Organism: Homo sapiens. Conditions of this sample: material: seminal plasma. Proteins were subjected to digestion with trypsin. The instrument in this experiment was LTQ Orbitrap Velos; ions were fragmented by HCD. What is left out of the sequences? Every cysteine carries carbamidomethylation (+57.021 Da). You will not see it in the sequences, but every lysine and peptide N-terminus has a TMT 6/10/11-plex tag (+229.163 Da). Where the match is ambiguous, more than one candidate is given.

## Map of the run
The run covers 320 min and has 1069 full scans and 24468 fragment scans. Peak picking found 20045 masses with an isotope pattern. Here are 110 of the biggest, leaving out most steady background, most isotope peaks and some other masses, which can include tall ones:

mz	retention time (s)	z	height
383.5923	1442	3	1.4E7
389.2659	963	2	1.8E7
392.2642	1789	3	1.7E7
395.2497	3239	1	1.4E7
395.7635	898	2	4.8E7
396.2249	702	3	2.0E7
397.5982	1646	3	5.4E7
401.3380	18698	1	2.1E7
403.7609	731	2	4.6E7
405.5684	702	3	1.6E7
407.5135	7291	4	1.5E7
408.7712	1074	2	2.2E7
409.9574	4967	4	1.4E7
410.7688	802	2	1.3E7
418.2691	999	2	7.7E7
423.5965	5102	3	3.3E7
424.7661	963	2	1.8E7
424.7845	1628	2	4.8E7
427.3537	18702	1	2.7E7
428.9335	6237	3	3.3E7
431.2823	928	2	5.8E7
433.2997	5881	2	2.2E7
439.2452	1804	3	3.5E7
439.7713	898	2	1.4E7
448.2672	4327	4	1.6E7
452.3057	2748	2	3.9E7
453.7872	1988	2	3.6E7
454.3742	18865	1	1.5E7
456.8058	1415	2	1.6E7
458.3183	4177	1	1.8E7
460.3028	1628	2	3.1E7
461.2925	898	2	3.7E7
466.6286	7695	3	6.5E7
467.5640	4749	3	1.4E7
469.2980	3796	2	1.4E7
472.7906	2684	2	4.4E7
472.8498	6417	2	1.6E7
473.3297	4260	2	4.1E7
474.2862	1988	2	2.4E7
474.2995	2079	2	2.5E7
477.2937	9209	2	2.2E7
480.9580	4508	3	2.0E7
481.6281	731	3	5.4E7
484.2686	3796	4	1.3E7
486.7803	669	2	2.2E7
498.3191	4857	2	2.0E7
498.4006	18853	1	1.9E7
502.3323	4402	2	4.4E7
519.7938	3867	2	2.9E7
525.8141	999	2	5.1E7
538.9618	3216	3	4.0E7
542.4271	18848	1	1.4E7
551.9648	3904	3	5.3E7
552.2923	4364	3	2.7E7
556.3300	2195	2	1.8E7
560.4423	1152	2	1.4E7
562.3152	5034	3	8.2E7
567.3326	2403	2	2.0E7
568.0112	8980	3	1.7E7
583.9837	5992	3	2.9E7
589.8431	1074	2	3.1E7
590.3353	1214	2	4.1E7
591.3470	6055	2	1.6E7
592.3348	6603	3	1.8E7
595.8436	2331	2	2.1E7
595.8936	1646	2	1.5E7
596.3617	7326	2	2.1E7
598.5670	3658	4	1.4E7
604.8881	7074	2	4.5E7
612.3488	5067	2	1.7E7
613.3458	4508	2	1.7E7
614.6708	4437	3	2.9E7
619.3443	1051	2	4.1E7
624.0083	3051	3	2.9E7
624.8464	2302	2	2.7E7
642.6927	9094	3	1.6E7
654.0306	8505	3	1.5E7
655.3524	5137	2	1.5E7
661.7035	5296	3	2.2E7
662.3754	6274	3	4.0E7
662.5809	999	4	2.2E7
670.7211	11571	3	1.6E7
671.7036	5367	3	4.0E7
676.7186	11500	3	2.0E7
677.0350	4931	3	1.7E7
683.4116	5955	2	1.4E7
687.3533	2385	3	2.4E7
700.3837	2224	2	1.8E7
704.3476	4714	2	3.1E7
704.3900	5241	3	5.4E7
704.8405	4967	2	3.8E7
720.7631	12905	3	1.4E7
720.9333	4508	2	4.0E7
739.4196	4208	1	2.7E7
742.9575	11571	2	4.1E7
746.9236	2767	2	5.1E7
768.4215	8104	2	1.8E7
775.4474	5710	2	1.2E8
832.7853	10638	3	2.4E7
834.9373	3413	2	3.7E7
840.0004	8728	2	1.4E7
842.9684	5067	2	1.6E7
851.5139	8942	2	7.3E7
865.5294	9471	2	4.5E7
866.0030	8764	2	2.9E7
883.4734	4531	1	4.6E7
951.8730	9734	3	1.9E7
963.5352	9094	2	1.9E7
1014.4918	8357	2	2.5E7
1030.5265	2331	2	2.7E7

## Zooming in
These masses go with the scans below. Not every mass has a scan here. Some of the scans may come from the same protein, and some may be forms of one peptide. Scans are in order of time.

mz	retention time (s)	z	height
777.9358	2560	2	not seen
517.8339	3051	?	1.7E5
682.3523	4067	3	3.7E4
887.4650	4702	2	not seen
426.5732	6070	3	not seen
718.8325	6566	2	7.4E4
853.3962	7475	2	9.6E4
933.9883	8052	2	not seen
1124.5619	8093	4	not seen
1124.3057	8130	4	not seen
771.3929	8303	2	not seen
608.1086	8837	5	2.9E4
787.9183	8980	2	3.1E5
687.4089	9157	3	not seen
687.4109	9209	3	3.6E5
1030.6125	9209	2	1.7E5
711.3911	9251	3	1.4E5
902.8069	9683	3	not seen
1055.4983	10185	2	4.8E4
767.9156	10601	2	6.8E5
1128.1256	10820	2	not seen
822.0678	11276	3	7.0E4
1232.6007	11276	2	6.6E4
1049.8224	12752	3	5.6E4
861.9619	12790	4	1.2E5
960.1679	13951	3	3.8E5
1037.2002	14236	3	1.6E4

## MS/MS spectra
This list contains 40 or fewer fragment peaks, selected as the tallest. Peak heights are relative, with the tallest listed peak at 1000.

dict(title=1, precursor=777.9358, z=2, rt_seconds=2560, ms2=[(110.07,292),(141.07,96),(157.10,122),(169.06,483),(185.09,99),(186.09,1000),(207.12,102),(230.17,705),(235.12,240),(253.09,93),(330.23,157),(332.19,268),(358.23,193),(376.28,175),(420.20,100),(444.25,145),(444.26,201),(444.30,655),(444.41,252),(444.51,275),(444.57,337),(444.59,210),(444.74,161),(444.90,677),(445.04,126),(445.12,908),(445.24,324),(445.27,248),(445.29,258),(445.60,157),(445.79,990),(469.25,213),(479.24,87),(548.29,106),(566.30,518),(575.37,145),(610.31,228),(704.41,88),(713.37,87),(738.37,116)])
Sequences that fit:
1. QHDQLEAQK (confidence 90%)
From: Nucleobindin-2 (NUCB2, P80303)
Peak labels: 110.07 -> imm H, 230.17 -> intact tag, 330.23 -> a1, 358.23 -> b1, 376.28 -> y1, 575.37 -> y3, 610.31 -> b3, 704.41 -> y4, 738.37 -> b4

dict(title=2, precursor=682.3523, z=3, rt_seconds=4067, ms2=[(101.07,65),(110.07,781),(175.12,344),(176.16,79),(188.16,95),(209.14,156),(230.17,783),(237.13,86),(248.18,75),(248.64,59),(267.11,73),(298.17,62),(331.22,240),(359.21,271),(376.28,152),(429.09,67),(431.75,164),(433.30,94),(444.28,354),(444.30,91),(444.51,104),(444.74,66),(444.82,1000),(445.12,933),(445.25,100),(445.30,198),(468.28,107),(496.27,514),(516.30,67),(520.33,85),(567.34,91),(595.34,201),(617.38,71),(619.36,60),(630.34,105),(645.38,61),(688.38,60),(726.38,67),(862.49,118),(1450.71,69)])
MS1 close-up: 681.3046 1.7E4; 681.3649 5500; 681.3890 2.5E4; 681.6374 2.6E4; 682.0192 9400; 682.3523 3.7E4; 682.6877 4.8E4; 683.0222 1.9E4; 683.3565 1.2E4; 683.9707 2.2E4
Sequences that fit:
1. EHVMNEVDTNKDR (confidence 99%)
From: Nucleobindin-2 (NUCB2, P80303)
Peak labels: 110.07 -> imm H, 175.12 -> y1, 230.17 -> intact tag, 248.64 -> b2^2, 298.17 -> b3^2, 331.22 -> a1, 359.21 -> b1, 431.75 -> y5^2, 468.28 -> a2, 496.27 -> b2, 567.34 -> a3, 595.34 -> b3, 688.38 -> internal DTNK, 726.38 -> b4, 862.49 -> y5, 1450.71 -> y10

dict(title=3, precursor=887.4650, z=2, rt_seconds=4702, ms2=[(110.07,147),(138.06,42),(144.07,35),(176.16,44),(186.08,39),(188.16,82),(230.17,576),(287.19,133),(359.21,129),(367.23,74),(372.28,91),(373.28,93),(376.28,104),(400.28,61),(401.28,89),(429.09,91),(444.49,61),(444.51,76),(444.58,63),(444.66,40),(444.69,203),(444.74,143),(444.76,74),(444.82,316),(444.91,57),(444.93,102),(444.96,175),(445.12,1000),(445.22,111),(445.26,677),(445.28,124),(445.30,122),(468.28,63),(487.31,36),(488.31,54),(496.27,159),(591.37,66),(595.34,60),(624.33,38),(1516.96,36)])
Compared with scan 2, the neutral mass is about 271.12 Da lighter. Shared peaks include scan 2's b1, b2 and b3. Shifted by that mass: that scan's y5 to 591.37 (y3 here).
Sequences that fit:
1. EHVMNEVDTNK (confidence 90%)
From: Nucleobindin-2 (NUCB2, P80303)
Peak labels: 110.07 -> imm H, 230.17 -> intact tag, 359.21 -> b1, 376.28 -> y1, 468.28 -> a2, 496.27 -> b2, 591.37 -> y3, 595.34 -> b3

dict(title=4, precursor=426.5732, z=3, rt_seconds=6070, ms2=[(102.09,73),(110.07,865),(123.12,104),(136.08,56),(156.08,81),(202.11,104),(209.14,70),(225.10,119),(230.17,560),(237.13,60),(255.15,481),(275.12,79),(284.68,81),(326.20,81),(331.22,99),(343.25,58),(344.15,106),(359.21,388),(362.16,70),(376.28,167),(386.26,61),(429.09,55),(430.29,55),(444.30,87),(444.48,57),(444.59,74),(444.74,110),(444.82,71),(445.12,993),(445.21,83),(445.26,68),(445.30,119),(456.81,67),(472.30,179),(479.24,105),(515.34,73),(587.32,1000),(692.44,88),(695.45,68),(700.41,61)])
Sequences that fit:
1. ELDLVSHHV (confidence 99%)
From: Nucleobindin-2 (NUCB2, P80303)
Peak labels: 110.07 -> imm H, 225.10 -> internal SH, 230.17 -> intact tag, 237.13 -> y2-H2O, 255.15 -> y2, 275.12 -> internal HH, 331.22 -> a1, 344.15 -> internal SHH-H2O, 359.21 -> b1, 362.16 -> internal SHH, 444.30 -> a2, 472.30 -> b2, 479.24 -> y4, 587.32 -> b3, 700.41 -> b4

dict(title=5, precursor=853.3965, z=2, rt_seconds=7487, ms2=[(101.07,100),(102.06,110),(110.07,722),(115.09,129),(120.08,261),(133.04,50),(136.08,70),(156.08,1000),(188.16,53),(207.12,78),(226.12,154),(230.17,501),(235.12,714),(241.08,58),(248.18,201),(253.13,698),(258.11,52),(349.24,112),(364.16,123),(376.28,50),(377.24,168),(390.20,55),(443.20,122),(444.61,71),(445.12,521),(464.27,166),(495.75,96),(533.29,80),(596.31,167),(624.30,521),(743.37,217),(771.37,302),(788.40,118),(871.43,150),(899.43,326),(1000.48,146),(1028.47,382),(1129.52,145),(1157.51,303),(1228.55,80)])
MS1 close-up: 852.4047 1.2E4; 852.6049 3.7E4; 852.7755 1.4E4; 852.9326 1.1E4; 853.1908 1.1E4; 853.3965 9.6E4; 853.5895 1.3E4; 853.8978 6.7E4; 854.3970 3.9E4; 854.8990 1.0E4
Sequences that fit:
1. FSCFQEEAPQPH (confidence 99%)
From: Extracellular matrix protein 1 (ECM1, Q16610)
Peak labels: 101.07 -> imm Q, 102.06 -> imm E, 110.07 -> imm H, 120.08 -> imm F, 133.04 -> imm C(cam), 156.08 -> y1, 226.12 -> internal PQ, 230.17 -> intact tag, 235.12 -> y2-H2O, 253.13 -> y2, 258.11 -> internal QE, 349.24 -> a1, 364.16 -> y3-NH3, 377.24 -> b1, 464.27 -> b2, 596.31 -> a3, 624.30 -> b3, 743.37 -> a4, 771.37 -> b4, 871.43 -> a5, 899.43 -> b5, 1000.48 -> a6, 1028.47 -> b6, 1129.52 -> a7, 1157.51 -> b7, 1228.55 -> b8

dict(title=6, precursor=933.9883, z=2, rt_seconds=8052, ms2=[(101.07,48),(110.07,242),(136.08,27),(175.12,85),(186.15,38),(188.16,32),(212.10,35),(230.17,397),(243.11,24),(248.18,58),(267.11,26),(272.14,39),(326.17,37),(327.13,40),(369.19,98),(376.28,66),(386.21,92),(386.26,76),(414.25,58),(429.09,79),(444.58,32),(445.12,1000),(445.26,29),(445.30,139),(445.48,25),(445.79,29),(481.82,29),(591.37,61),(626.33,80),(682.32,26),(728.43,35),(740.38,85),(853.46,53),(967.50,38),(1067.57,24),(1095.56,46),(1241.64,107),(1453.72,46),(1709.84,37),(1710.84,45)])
Sequences that fit:
1. PSPDNLNQICLPNR (confidence 99%)
From: Extracellular matrix protein 1 (ECM1, Q16610)
Peak labels: 101.07 -> imm Q, 175.12 -> y1, 230.17 -> intact tag, 272.14 -> y2-NH3, 327.13 -> internal PDN, 369.19 -> y3-NH3, 386.21 -> y3, 386.26 -> a2, 414.25 -> b2, 626.33 -> b4, 682.32 -> internal PDNLNQ, 740.38 -> b5, 853.46 -> b6, 967.50 -> b7, 1067.57 -> a8, 1095.56 -> b8, 1241.64 -> y10, 1453.72 -> y12

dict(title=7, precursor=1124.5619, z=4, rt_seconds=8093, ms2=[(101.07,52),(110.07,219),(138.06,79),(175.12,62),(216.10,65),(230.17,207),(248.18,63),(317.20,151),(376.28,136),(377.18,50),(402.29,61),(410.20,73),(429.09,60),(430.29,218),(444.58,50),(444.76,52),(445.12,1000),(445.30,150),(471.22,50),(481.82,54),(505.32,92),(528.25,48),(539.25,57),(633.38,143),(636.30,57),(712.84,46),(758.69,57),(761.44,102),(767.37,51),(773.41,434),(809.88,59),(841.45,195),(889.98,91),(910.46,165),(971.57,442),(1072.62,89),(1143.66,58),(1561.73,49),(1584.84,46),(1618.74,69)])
Sequences that fit:
1. SLPMDHPDSSQHGPPFEGQSQVQPPPSQEATPLQQEK at M+1 (confidence 95%)
From: Extracellular matrix protein 1 (ECM1, Q16610)
Peak labels: 101.07 -> imm Q, 110.07 -> imm H, 216.10 -> internal SQ, 230.17 -> intact tag, 317.20 -> b1, 376.28 -> y1, 402.29 -> a2, 410.20 -> internal PPSQ, 430.29 -> b2, 471.22 -> internal PPFE, 505.32 -> y2, 528.25 -> internal PPFEG, 539.25 -> internal PPSQE, 633.38 -> y3, 636.30 -> internal PPPSQE, 712.84 -> b11^2, 758.69 -> b19^3, 761.44 -> y4, 773.41 -> b5, 809.88 -> b13^2, 841.45 -> y13^2, 889.98 -> y14^2, 910.46 -> b6, 971.57 -> y6, 1072.62 -> y7, 1143.66 -> y8, 1561.73 -> b12, 1584.84 -> y12, 1618.74 -> b13

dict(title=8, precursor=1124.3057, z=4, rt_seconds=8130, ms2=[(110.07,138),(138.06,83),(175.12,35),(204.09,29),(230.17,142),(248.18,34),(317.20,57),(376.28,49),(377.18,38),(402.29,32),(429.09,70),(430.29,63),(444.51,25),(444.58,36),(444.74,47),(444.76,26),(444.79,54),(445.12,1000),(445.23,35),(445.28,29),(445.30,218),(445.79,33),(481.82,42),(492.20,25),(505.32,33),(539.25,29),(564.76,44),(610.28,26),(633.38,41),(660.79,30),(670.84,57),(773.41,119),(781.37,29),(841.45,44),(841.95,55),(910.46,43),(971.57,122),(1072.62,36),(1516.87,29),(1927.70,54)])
Sequences that fit:
1. SLPMDHPDSSQHGPPFEGQSQVQPPPSQEATPLQQEK (confidence 90%)
From: Extracellular matrix protein 1 (ECM1, Q16610)
Peak labels: 110.07 -> imm H, 230.17 -> intact tag, 317.20 -> b1, 376.28 -> y1, 402.29 -> a2, 430.29 -> b2, 505.32 -> y2, 539.25 -> internal PPSQE, 610.28 -> internal PPSQEA, 633.38 -> y3, 773.41 -> b5, 781.37 -> b12^2, 841.45 -> y13^2, 841.95 -> y13^2+i, 910.46 -> b6, 971.57 -> y6, 1072.62 -> y7

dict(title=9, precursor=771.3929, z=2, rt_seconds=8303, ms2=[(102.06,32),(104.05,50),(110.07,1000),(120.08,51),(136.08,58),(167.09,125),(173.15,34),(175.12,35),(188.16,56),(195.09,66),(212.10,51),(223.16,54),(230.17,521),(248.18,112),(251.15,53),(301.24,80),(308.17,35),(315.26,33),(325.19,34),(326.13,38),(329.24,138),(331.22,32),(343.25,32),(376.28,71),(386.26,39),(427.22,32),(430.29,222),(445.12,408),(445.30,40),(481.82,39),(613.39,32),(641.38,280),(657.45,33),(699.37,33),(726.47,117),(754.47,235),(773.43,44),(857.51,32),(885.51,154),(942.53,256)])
Sequences that fit:
1. VTPNLMGHLCGN (confidence 98%)
From: Extracellular matrix protein 1 (ECM1, Q16610)
Peak labels: 104.05 -> imm M, 110.07 -> imm H, 167.09 -> internal GH-CO, 195.09 -> internal GH, 212.10 -> internal PN, 223.16 -> internal HL-CO, 230.17 -> intact tag, 251.15 -> internal HL, 301.24 -> a1, 308.17 -> internal GHL, 325.19 -> internal PNL, 326.13 -> internal MGH, 329.24 -> b1, 430.29 -> b2, 613.39 -> a4, 641.38 -> b4, 726.47 -> a5, 754.47 -> b5, 857.51 -> a6, 885.51 -> b6, 942.53 -> b7

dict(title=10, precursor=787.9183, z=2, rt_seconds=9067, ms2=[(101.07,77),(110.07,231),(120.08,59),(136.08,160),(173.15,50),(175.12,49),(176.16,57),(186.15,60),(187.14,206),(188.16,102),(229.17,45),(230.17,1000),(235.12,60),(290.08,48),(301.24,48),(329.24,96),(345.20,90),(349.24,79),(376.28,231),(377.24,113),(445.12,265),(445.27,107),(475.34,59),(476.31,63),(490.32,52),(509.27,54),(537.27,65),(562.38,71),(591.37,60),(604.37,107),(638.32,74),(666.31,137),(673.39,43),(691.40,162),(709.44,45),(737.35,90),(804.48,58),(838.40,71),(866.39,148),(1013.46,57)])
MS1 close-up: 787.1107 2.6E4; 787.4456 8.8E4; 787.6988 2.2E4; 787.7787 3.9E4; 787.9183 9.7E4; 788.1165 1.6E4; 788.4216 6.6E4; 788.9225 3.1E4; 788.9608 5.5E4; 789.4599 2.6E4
Sequences that fit:
1. FCEAEFSVK (confidence 99%)
From: Extracellular matrix protein 1 (ECM1, Q16610)
Peak labels: 120.08 -> imm F, 230.17 -> intact tag, 349.24 -> a1, 376.28 -> y1, 377.24 -> b1, 475.34 -> y2, 509.27 -> a2, 537.27 -> b2, 562.38 -> y3, 638.32 -> a3, 666.31 -> b3, 709.44 -> y4, 737.35 -> b4, 838.40 -> a5, 866.39 -> b5, 1013.46 -> b6

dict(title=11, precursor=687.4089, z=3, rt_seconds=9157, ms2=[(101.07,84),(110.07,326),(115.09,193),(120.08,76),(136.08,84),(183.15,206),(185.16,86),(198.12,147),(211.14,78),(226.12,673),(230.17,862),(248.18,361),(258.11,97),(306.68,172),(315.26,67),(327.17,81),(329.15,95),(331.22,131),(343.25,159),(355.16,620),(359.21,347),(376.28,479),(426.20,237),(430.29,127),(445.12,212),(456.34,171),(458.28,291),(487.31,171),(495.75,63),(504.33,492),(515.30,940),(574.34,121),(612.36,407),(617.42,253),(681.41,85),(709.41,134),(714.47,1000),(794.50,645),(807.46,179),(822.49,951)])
Sequences that fit:
1. EVGPPLPQEAVPLQK (confidence 99%)
From: Extracellular matrix protein 1 (ECM1, Q16610)
Peak labels: 101.07 -> imm Q, 183.15 -> internal PL-CO, 198.12 -> internal PQ-CO, 211.14 -> internal PL, 226.12 -> internal PQ, 230.17 -> intact tag, 258.11 -> internal QE, 329.15 -> internal QEA, 331.22 -> a1, 355.16 -> internal PQE, 359.21 -> b1, 376.28 -> y1, 426.20 -> internal PQEA, 430.29 -> a2, 458.28 -> b2, 487.31 -> a3, 504.33 -> y2, 515.30 -> b3, 612.36 -> b4, 617.42 -> y3, 681.41 -> parent-H2O^3, 709.41 -> b5, 714.47 -> y4, 794.50 -> a6, 822.49 -> b6

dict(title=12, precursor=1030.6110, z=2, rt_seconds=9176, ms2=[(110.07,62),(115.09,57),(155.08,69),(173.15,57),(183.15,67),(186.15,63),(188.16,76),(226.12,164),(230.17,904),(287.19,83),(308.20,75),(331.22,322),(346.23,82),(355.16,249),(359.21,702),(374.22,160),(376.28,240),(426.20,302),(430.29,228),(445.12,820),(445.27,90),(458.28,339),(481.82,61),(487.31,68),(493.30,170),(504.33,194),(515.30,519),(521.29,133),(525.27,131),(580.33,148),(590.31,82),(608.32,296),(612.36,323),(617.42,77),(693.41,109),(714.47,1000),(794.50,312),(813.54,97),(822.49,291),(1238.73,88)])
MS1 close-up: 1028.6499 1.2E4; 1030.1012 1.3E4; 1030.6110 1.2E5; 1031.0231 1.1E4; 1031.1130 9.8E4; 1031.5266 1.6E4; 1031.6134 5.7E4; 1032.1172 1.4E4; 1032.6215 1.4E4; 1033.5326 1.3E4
The same neutral mass as scan 11, at another charge and at about the same time. Recurring here: scan 11's b2, b3, b4, b6, y1, y2, y3 and y4.
Sequences that fit:
1. EVGPPLPQEAVPLQK (confidence 99%)
From: Extracellular matrix protein 1 (ECM1, Q16610)
Peak labels: 155.08 -> internal GP, 226.12 -> internal PQ, 230.17 -> intact tag, 308.20 -> internal PPL, 331.22 -> a1, 355.16 -> internal PQE, 359.21 -> b1, 376.28 -> y1, 426.20 -> internal PQEA, 430.29 -> a2, 458.28 -> b2, 487.31 -> a3, 504.33 -> y2, 515.30 -> b3, 525.27 -> internal PQEAV, 612.36 -> b4, 617.42 -> y3, 714.47 -> y4, 794.50 -> a6, 813.54 -> y5, 822.49 -> b6, 1238.73 -> y9

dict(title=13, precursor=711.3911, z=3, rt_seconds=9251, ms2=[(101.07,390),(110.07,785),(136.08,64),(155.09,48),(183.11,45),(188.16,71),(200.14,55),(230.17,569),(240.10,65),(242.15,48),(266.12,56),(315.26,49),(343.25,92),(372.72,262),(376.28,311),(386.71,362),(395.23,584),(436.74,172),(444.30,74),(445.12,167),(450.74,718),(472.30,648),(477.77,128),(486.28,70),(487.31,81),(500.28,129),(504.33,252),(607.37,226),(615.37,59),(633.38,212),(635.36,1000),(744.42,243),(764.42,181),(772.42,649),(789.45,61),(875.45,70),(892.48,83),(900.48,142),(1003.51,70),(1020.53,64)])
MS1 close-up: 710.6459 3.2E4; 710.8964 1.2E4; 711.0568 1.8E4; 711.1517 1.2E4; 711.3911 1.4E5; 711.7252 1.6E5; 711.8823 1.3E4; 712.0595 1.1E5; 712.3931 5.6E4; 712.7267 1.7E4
Sequences that fit:
1. LEYHQVIQQMEQK (confidence 99%)
From: Nucleobindin-2 (NUCB2, P80303)
Peak labels: 101.07 -> imm Q, 110.07 -> imm H, 136.08 -> imm Y, 230.17 -> intact tag, 242.15 -> internal IQ, 266.12 -> internal HQ, 315.26 -> a1, 343.25 -> b1, 376.28 -> y1, 386.71 -> b4^2, 444.30 -> a2, 450.74 -> b5^2, 472.30 -> b2, 487.31 -> y2-NH3, 500.28 -> b6^2, 504.33 -> y2, 607.37 -> a3, 615.37 -> y3-H2O, 633.38 -> y3, 635.36 -> b3, 744.42 -> a4, 764.42 -> y4, 772.42 -> b4, 875.45 -> y5-NH3, 892.48 -> y5, 900.48 -> b5, 1003.51 -> y6-NH3, 1020.53 -> y6

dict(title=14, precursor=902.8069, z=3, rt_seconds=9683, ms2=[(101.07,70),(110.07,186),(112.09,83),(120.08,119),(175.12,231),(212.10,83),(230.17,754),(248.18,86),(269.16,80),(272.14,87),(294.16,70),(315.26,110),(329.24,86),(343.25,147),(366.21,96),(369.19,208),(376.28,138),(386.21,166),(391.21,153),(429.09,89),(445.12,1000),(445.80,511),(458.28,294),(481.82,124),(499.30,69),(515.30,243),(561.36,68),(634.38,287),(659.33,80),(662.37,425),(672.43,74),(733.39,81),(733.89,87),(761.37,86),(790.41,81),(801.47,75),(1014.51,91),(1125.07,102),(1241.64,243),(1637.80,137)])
Against scan 6, the neutral mass is about 839.44 Da heavier. Recurring here: that scan's y1, y3 and y10.
Sequences that fit:
1. LDGFPPGRPSPDNLNQICLPNR (confidence 99%)
From: Extracellular matrix protein 1 (ECM1, Q16610)
Peak labels: 101.07 -> imm Q, 112.09 -> imm R-NH3, 120.08 -> imm F, 175.12 -> y1, 212.10 -> internal PN, 230.17 -> intact tag, 272.14 -> y2-NH3, 315.26 -> a1, 343.25 -> b1, 369.19 -> y3-NH3, 386.21 -> y3, 458.28 -> b2, 499.30 -> y4, 515.30 -> b3, 634.38 -> a4, 659.33 -> y5, 662.37 -> b4, 733.39 -> b12^2, 733.89 -> b12^2+i, 790.41 -> b13^2, 1014.51 -> y8, 1125.07 -> y20^2, 1241.64 -> y10, 1637.80 -> y14

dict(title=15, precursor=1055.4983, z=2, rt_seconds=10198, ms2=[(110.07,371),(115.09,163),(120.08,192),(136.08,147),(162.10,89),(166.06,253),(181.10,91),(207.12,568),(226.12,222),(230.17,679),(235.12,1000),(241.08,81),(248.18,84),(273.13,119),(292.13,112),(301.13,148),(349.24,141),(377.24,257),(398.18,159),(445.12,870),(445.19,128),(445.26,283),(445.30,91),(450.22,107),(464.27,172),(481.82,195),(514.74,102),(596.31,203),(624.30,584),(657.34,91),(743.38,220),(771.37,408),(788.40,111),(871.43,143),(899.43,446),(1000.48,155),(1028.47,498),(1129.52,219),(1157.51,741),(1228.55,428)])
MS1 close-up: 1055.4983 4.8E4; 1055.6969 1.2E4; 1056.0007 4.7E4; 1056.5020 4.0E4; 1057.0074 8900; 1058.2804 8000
Against scan 5, this peptide measures about 404.20 Da heavier. Shared peaks include scan 5's b1, b2, b3, b4, b5, b6, b7 and b8. Moved by the same mass: scan 5's y2 to 657.34 (y5 here).
Sequences that fit:
1. FSCFQEEAPQPHYQL (confidence 99%)
From: Extracellular matrix protein 1 (ECM1, Q16610)
Peak labels: 110.07 -> imm H, 120.08 -> imm F, 136.08 -> imm Y, 207.12 -> internal PH-CO, 226.12 -> internal PQ, 230.17 -> intact tag, 235.12 -> internal PH, 273.13 -> internal HY-CO, 292.13 -> internal YQ, 301.13 -> internal HY, 349.24 -> a1, 377.24 -> b1, 398.18 -> internal PHY, 464.27 -> b2, 596.31 -> a3, 624.30 -> b3, 657.34 -> y5, 743.38 -> a4, 771.37 -> b4, 871.43 -> a5, 899.43 -> b5, 1000.48 -> a6, 1028.47 -> b6, 1129.52 -> a7, 1157.51 -> b7, 1228.55 -> b8

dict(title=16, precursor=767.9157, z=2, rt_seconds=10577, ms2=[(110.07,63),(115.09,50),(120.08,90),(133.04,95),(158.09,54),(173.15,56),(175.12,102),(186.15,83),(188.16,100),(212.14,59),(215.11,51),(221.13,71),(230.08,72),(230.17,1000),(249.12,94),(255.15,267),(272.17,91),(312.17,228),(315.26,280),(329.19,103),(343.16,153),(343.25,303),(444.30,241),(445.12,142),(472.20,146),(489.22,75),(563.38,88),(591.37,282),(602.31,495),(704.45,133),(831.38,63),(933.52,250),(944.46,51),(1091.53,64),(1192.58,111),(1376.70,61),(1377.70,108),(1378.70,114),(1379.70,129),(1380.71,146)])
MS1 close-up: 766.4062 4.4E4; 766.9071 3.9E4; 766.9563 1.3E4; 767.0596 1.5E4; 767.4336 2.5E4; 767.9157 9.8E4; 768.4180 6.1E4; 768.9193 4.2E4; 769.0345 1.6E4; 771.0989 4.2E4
Sequences that fit:
1. LTFINDLCGPR (confidence 99%)
From: Extracellular matrix protein 1 (ECM1, Q16610)
Peak labels: 120.08 -> imm F, 133.04 -> imm C(cam), 158.09 -> y1-NH3, 175.12 -> y1, 221.13 -> internal TF-CO, 230.08 -> internal ND, 230.17 -> intact tag, 249.12 -> internal TF, 255.15 -> y2-NH3, 272.17 -> y2, 312.17 -> y3-NH3, 315.26 -> a1, 329.19 -> y3, 343.16 -> internal IND, 343.25 -> b1, 444.30 -> b2, 472.20 -> y4-NH3, 489.22 -> y4, 563.38 -> a3, 591.37 -> b3, 602.31 -> y5, 704.45 -> b4, 831.38 -> y7, 933.52 -> b6, 944.46 -> y8, 1091.53 -> y9, 1192.58 -> y10

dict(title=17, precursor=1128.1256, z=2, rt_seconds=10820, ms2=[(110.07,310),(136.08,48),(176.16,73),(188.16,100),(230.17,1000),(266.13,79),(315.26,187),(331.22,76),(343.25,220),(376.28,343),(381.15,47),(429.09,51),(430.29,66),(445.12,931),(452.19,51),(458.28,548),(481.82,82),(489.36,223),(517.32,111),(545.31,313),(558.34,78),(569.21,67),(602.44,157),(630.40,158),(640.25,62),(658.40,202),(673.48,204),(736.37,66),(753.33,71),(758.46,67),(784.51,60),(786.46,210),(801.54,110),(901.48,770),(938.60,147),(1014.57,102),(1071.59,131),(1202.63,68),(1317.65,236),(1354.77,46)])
Sequences that fit:
1. LDSLQDIGMDHQALLK (confidence 99%)
From: Nucleobindin-2 (NUCB2, P80303)
Peak labels: 110.07 -> imm H, 230.17 -> intact tag, 266.13 -> internal HQ, 315.26 -> a1, 343.25 -> b1, 376.28 -> y1, 381.15 -> internal DHQ, 430.29 -> a2, 452.19 -> internal DHQA, 458.28 -> b2, 489.36 -> y2, 517.32 -> a3, 545.31 -> b3, 602.44 -> y3, 630.40 -> a4, 658.40 -> b4, 673.48 -> y4, 758.46 -> a5, 784.51 -> y5-NH3, 786.46 -> b5, 801.54 -> y5, 901.48 -> b6, 938.60 -> y6, 1014.57 -> b7, 1071.59 -> b8, 1202.63 -> b9, 1317.65 -> b10, 1354.77 -> y10

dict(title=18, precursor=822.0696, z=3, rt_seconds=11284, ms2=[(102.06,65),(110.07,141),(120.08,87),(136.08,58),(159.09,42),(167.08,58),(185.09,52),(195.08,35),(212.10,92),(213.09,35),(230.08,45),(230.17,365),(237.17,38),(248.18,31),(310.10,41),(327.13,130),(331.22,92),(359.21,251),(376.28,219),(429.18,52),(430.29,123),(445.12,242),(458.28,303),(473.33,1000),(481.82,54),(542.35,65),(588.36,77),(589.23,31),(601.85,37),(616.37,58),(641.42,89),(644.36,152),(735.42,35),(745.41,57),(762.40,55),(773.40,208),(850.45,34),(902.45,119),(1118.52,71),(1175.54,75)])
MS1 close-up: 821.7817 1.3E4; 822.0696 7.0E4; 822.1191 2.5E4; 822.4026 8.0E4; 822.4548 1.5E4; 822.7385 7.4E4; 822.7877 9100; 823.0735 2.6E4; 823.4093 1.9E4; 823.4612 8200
Sequences that fit:
1. EVWEETDGLDPNDFDPK (confidence 99%)
From: Nucleobindin-2 (NUCB2, P80303)
Peak labels: 102.06 -> imm E, 120.08 -> imm F, 159.09 -> imm W, 185.09 -> internal DP-CO, 212.10 -> internal PN, 213.09 -> internal DP, 230.08 -> internal ND, 230.17 -> intact tag, 237.17 -> y2^2, 327.13 -> internal DPN, 331.22 -> a1, 359.21 -> b1, 376.28 -> y1, 430.29 -> a2, 458.28 -> b2, 473.33 -> y2, 588.36 -> y3, 589.23 -> internal PNDFD, 616.37 -> a3, 644.36 -> b3, 735.42 -> y4, 745.41 -> a4, 773.40 -> b4, 850.45 -> y5, 902.45 -> b5, 1118.52 -> b7, 1175.54 -> b8

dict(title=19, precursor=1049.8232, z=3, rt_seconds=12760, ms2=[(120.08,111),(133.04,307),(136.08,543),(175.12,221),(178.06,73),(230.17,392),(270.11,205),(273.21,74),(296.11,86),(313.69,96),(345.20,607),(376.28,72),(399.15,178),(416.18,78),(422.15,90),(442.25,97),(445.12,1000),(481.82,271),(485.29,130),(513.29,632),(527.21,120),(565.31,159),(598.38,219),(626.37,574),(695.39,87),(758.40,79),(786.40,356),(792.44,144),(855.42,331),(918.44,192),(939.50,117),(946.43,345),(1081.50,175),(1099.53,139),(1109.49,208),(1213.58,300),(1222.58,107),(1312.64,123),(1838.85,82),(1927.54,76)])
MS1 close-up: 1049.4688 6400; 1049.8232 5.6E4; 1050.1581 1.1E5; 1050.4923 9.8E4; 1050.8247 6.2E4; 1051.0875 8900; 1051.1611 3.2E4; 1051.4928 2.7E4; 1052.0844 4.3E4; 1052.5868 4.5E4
Sequences that fit:
1. DPALCCYLSPGDEQVNCFNINYLR (confidence 99%)
From: Extracellular matrix protein 1 (ECM1, Q16610)
Peak labels: 120.08 -> imm F, 133.04 -> imm C(cam), 136.08 -> imm Y, 175.12 -> y1, 230.17 -> intact tag, 270.11 -> internal PGD, 345.20 -> b1, 399.15 -> internal PGDE, 422.15 -> internal NCF, 442.25 -> b2, 485.29 -> a3, 513.29 -> b3, 527.21 -> internal PGDEQ, 565.31 -> y4, 598.38 -> a4, 626.37 -> b4, 758.40 -> a5, 786.40 -> b5, 792.44 -> y6, 918.44 -> a6, 939.50 -> y7, 946.43 -> b6, 1081.50 -> a7, 1099.53 -> y8, 1109.49 -> b7, 1213.58 -> y9, 1222.58 -> b8, 1312.64 -> y10, 1838.85 -> y15

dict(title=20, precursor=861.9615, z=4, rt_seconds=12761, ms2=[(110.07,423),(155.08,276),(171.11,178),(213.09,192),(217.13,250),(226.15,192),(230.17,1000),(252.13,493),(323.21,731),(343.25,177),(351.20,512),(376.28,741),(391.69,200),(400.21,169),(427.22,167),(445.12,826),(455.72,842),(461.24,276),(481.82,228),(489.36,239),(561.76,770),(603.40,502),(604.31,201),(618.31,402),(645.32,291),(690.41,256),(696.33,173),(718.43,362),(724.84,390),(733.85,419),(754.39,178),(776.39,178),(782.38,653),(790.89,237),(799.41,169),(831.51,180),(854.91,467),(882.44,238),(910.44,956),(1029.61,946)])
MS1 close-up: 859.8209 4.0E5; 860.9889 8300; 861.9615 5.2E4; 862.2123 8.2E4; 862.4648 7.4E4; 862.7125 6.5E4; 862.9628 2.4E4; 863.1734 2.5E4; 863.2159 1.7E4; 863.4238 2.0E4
Sequences that fit:
1. ACPSHQPDISSGLELPFPPGVPTLDNIK (confidence 99%)
From: Extracellular matrix protein 1 (ECM1, Q16610)
Peak labels: 110.07 -> imm H, 155.08 -> internal PG, 171.11 -> internal GL, 213.09 -> internal PD, 230.17 -> intact tag, 252.13 -> internal PPG, 351.20 -> y4-NH3^2, 376.28 -> y1, 391.69 -> b5^2, 427.22 -> internal PTLD, 455.72 -> b6^2, 461.24 -> b2, 489.36 -> y2, 561.76 -> b8^2, 603.40 -> y3, 618.31 -> b9^2, 645.32 -> b4, 690.41 -> y11^2, 696.33 -> b11-H2O^2, 718.43 -> y4, 724.84 -> b12-H2O^2, 733.85 -> b12^2, 754.39 -> a5, 782.38 -> b5, 831.51 -> y5, 854.91 -> b14^2, 882.44 -> a6, 910.44 -> b6, 1029.61 -> y7

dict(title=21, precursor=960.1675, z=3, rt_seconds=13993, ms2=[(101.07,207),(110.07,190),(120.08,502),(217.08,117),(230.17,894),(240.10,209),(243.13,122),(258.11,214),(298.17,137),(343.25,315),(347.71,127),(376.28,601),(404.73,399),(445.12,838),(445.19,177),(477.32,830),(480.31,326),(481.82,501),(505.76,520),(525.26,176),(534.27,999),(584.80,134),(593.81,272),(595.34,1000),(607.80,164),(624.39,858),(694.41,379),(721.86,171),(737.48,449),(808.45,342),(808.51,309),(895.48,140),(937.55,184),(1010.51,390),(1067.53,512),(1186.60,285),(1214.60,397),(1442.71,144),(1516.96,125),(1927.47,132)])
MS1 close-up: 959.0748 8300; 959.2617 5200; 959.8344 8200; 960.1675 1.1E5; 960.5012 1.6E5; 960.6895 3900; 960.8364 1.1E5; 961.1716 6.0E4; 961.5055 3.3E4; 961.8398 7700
Sequences that fit:
1. LHDVNSDGFLDEQELEALFTK (confidence 99%)
From: Nucleobindin-2 (NUCB2, P80303)
Peak labels: 101.07 -> imm Q, 110.07 -> imm H, 120.08 -> imm F, 230.17 -> intact tag, 240.10 -> internal EQ-H2O, 243.13 -> internal EL, 258.11 -> internal EQ, 298.17 -> b3^2, 343.25 -> b1, 347.71 -> b4^2, 376.28 -> y1, 404.73 -> b5^2, 477.32 -> y2, 480.31 -> b2, 505.76 -> b7^2, 525.26 -> b8-H2O^2, 534.27 -> b8^2, 595.34 -> b3, 607.80 -> b9^2, 624.39 -> y3, 694.41 -> b4, 721.86 -> b11^2, 737.48 -> y4, 808.45 -> b5, 808.51 -> y5, 895.48 -> b6, 937.55 -> y6, 1010.51 -> b7, 1067.53 -> b8, 1186.60 -> a9, 1214.60 -> b9, 1442.71 -> b11

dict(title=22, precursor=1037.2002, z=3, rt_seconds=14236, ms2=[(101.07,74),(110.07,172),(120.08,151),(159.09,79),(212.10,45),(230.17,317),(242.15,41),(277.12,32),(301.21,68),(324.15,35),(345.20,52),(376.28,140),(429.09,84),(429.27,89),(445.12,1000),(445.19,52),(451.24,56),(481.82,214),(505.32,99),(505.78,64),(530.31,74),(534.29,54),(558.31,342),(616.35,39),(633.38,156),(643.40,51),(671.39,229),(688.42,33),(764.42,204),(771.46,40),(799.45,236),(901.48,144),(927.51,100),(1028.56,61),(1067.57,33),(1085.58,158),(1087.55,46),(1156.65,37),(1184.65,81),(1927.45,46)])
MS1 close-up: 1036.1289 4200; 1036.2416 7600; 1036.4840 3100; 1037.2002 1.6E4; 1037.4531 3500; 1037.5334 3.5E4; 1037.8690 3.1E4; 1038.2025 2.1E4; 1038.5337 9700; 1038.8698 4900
Sequences that fit:
1. AQELQQTGVLGAFESSFWHMQEK (confidence 99%)
From: Laminin subunit beta-2 (LAMB2, P55268)
Peak labels: 101.07 -> imm Q, 110.07 -> imm H, 120.08 -> imm F, 159.09 -> imm W, 230.17 -> intact tag, 242.15 -> internal LQ, 277.12 -> internal FE, 301.21 -> b1, 324.15 -> internal WH, 376.28 -> y1, 429.27 -> b2, 451.24 -> y5^2, 505.32 -> y2, 530.31 -> a3, 558.31 -> b3, 616.35 -> y3-NH3, 633.38 -> y3, 643.40 -> a4, 671.39 -> b4, 764.42 -> y4, 771.46 -> a5, 799.45 -> b5, 901.48 -> y5, 927.51 -> b6, 1028.56 -> b7, 1067.57 -> b8-H2O, 1085.58 -> b8, 1087.55 -> y6, 1156.65 -> a9, 1184.65 -> b9

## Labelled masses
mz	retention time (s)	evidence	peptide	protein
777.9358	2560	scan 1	QHDQLEAQK	NUCB2
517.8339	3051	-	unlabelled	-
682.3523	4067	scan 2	EHVMNEVDTNKDR	NUCB2
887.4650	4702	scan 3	EHVMNEVDTNK	NUCB2
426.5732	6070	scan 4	ELDLVSHHV	NUCB2
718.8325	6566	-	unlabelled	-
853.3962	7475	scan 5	FSCFQEEAPQPH	ECM1
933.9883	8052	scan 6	PSPDNLNQICLPNR	ECM1
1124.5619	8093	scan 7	SLPMDHPDSSQHGPPFEGQSQVQPPPSQEATPLQQEK at M+1	ECM1
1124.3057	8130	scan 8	SLPMDHPDSSQHGPPFEGQSQVQPPPSQEATPLQQEK	ECM1
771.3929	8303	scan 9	VTPNLMGHLCGN	ECM1
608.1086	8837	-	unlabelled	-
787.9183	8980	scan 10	FCEAEFSVK	ECM1
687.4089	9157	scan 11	EVGPPLPQEAVPLQK	ECM1
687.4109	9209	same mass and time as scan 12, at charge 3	EVGPPLPQEAVPLQK	ECM1
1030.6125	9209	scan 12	EVGPPLPQEAVPLQK	ECM1
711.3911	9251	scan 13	LEYHQVIQQMEQK	NUCB2
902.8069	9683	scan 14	LDGFPPGRPSPDNLNQICLPNR	ECM1
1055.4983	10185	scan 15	FSCFQEEAPQPHYQL	ECM1
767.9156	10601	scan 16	LTFINDLCGPR	ECM1
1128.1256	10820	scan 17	LDSLQDIGMDHQALLK	NUCB2
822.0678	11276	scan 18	EVWEETDGLDPNDFDPK	NUCB2
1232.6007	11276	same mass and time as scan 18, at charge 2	EVWEETDGLDPNDFDPK	NUCB2
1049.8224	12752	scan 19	DPALCCYLSPGDEQVNCFNINYLR	ECM1
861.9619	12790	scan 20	ACPSHQPDISSGLELPFPPGVPTLDNIK	ECM1
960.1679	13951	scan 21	LHDVNSDGFLDEQELEALFTK	NUCB2
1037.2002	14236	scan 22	AQELQQTGVLGAFESSFWHMQEK	LAMB2

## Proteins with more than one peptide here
- Scans 1, 2, 3, 4, 13, 17, 18 and 21: 8 peptides of Nucleobindin-2 (NUCB2, P80303). These scans cover residues 91-99, 122-137, 231-247, 252-272, 299-311 and 378-399 of its 420 residues.
- Scans 5, 6, 7, 8, 9, 10, 11, 12, 14, 15, 16, 19 and 20: 11 peptides of Extracellular matrix protein 1 (ECM1, Q16610). These scans cover residues 54-90, 101-115, 164-185, 244-252, 267-281, 283-310, 417-428, 466-476 and 482-505 of its 540 residues.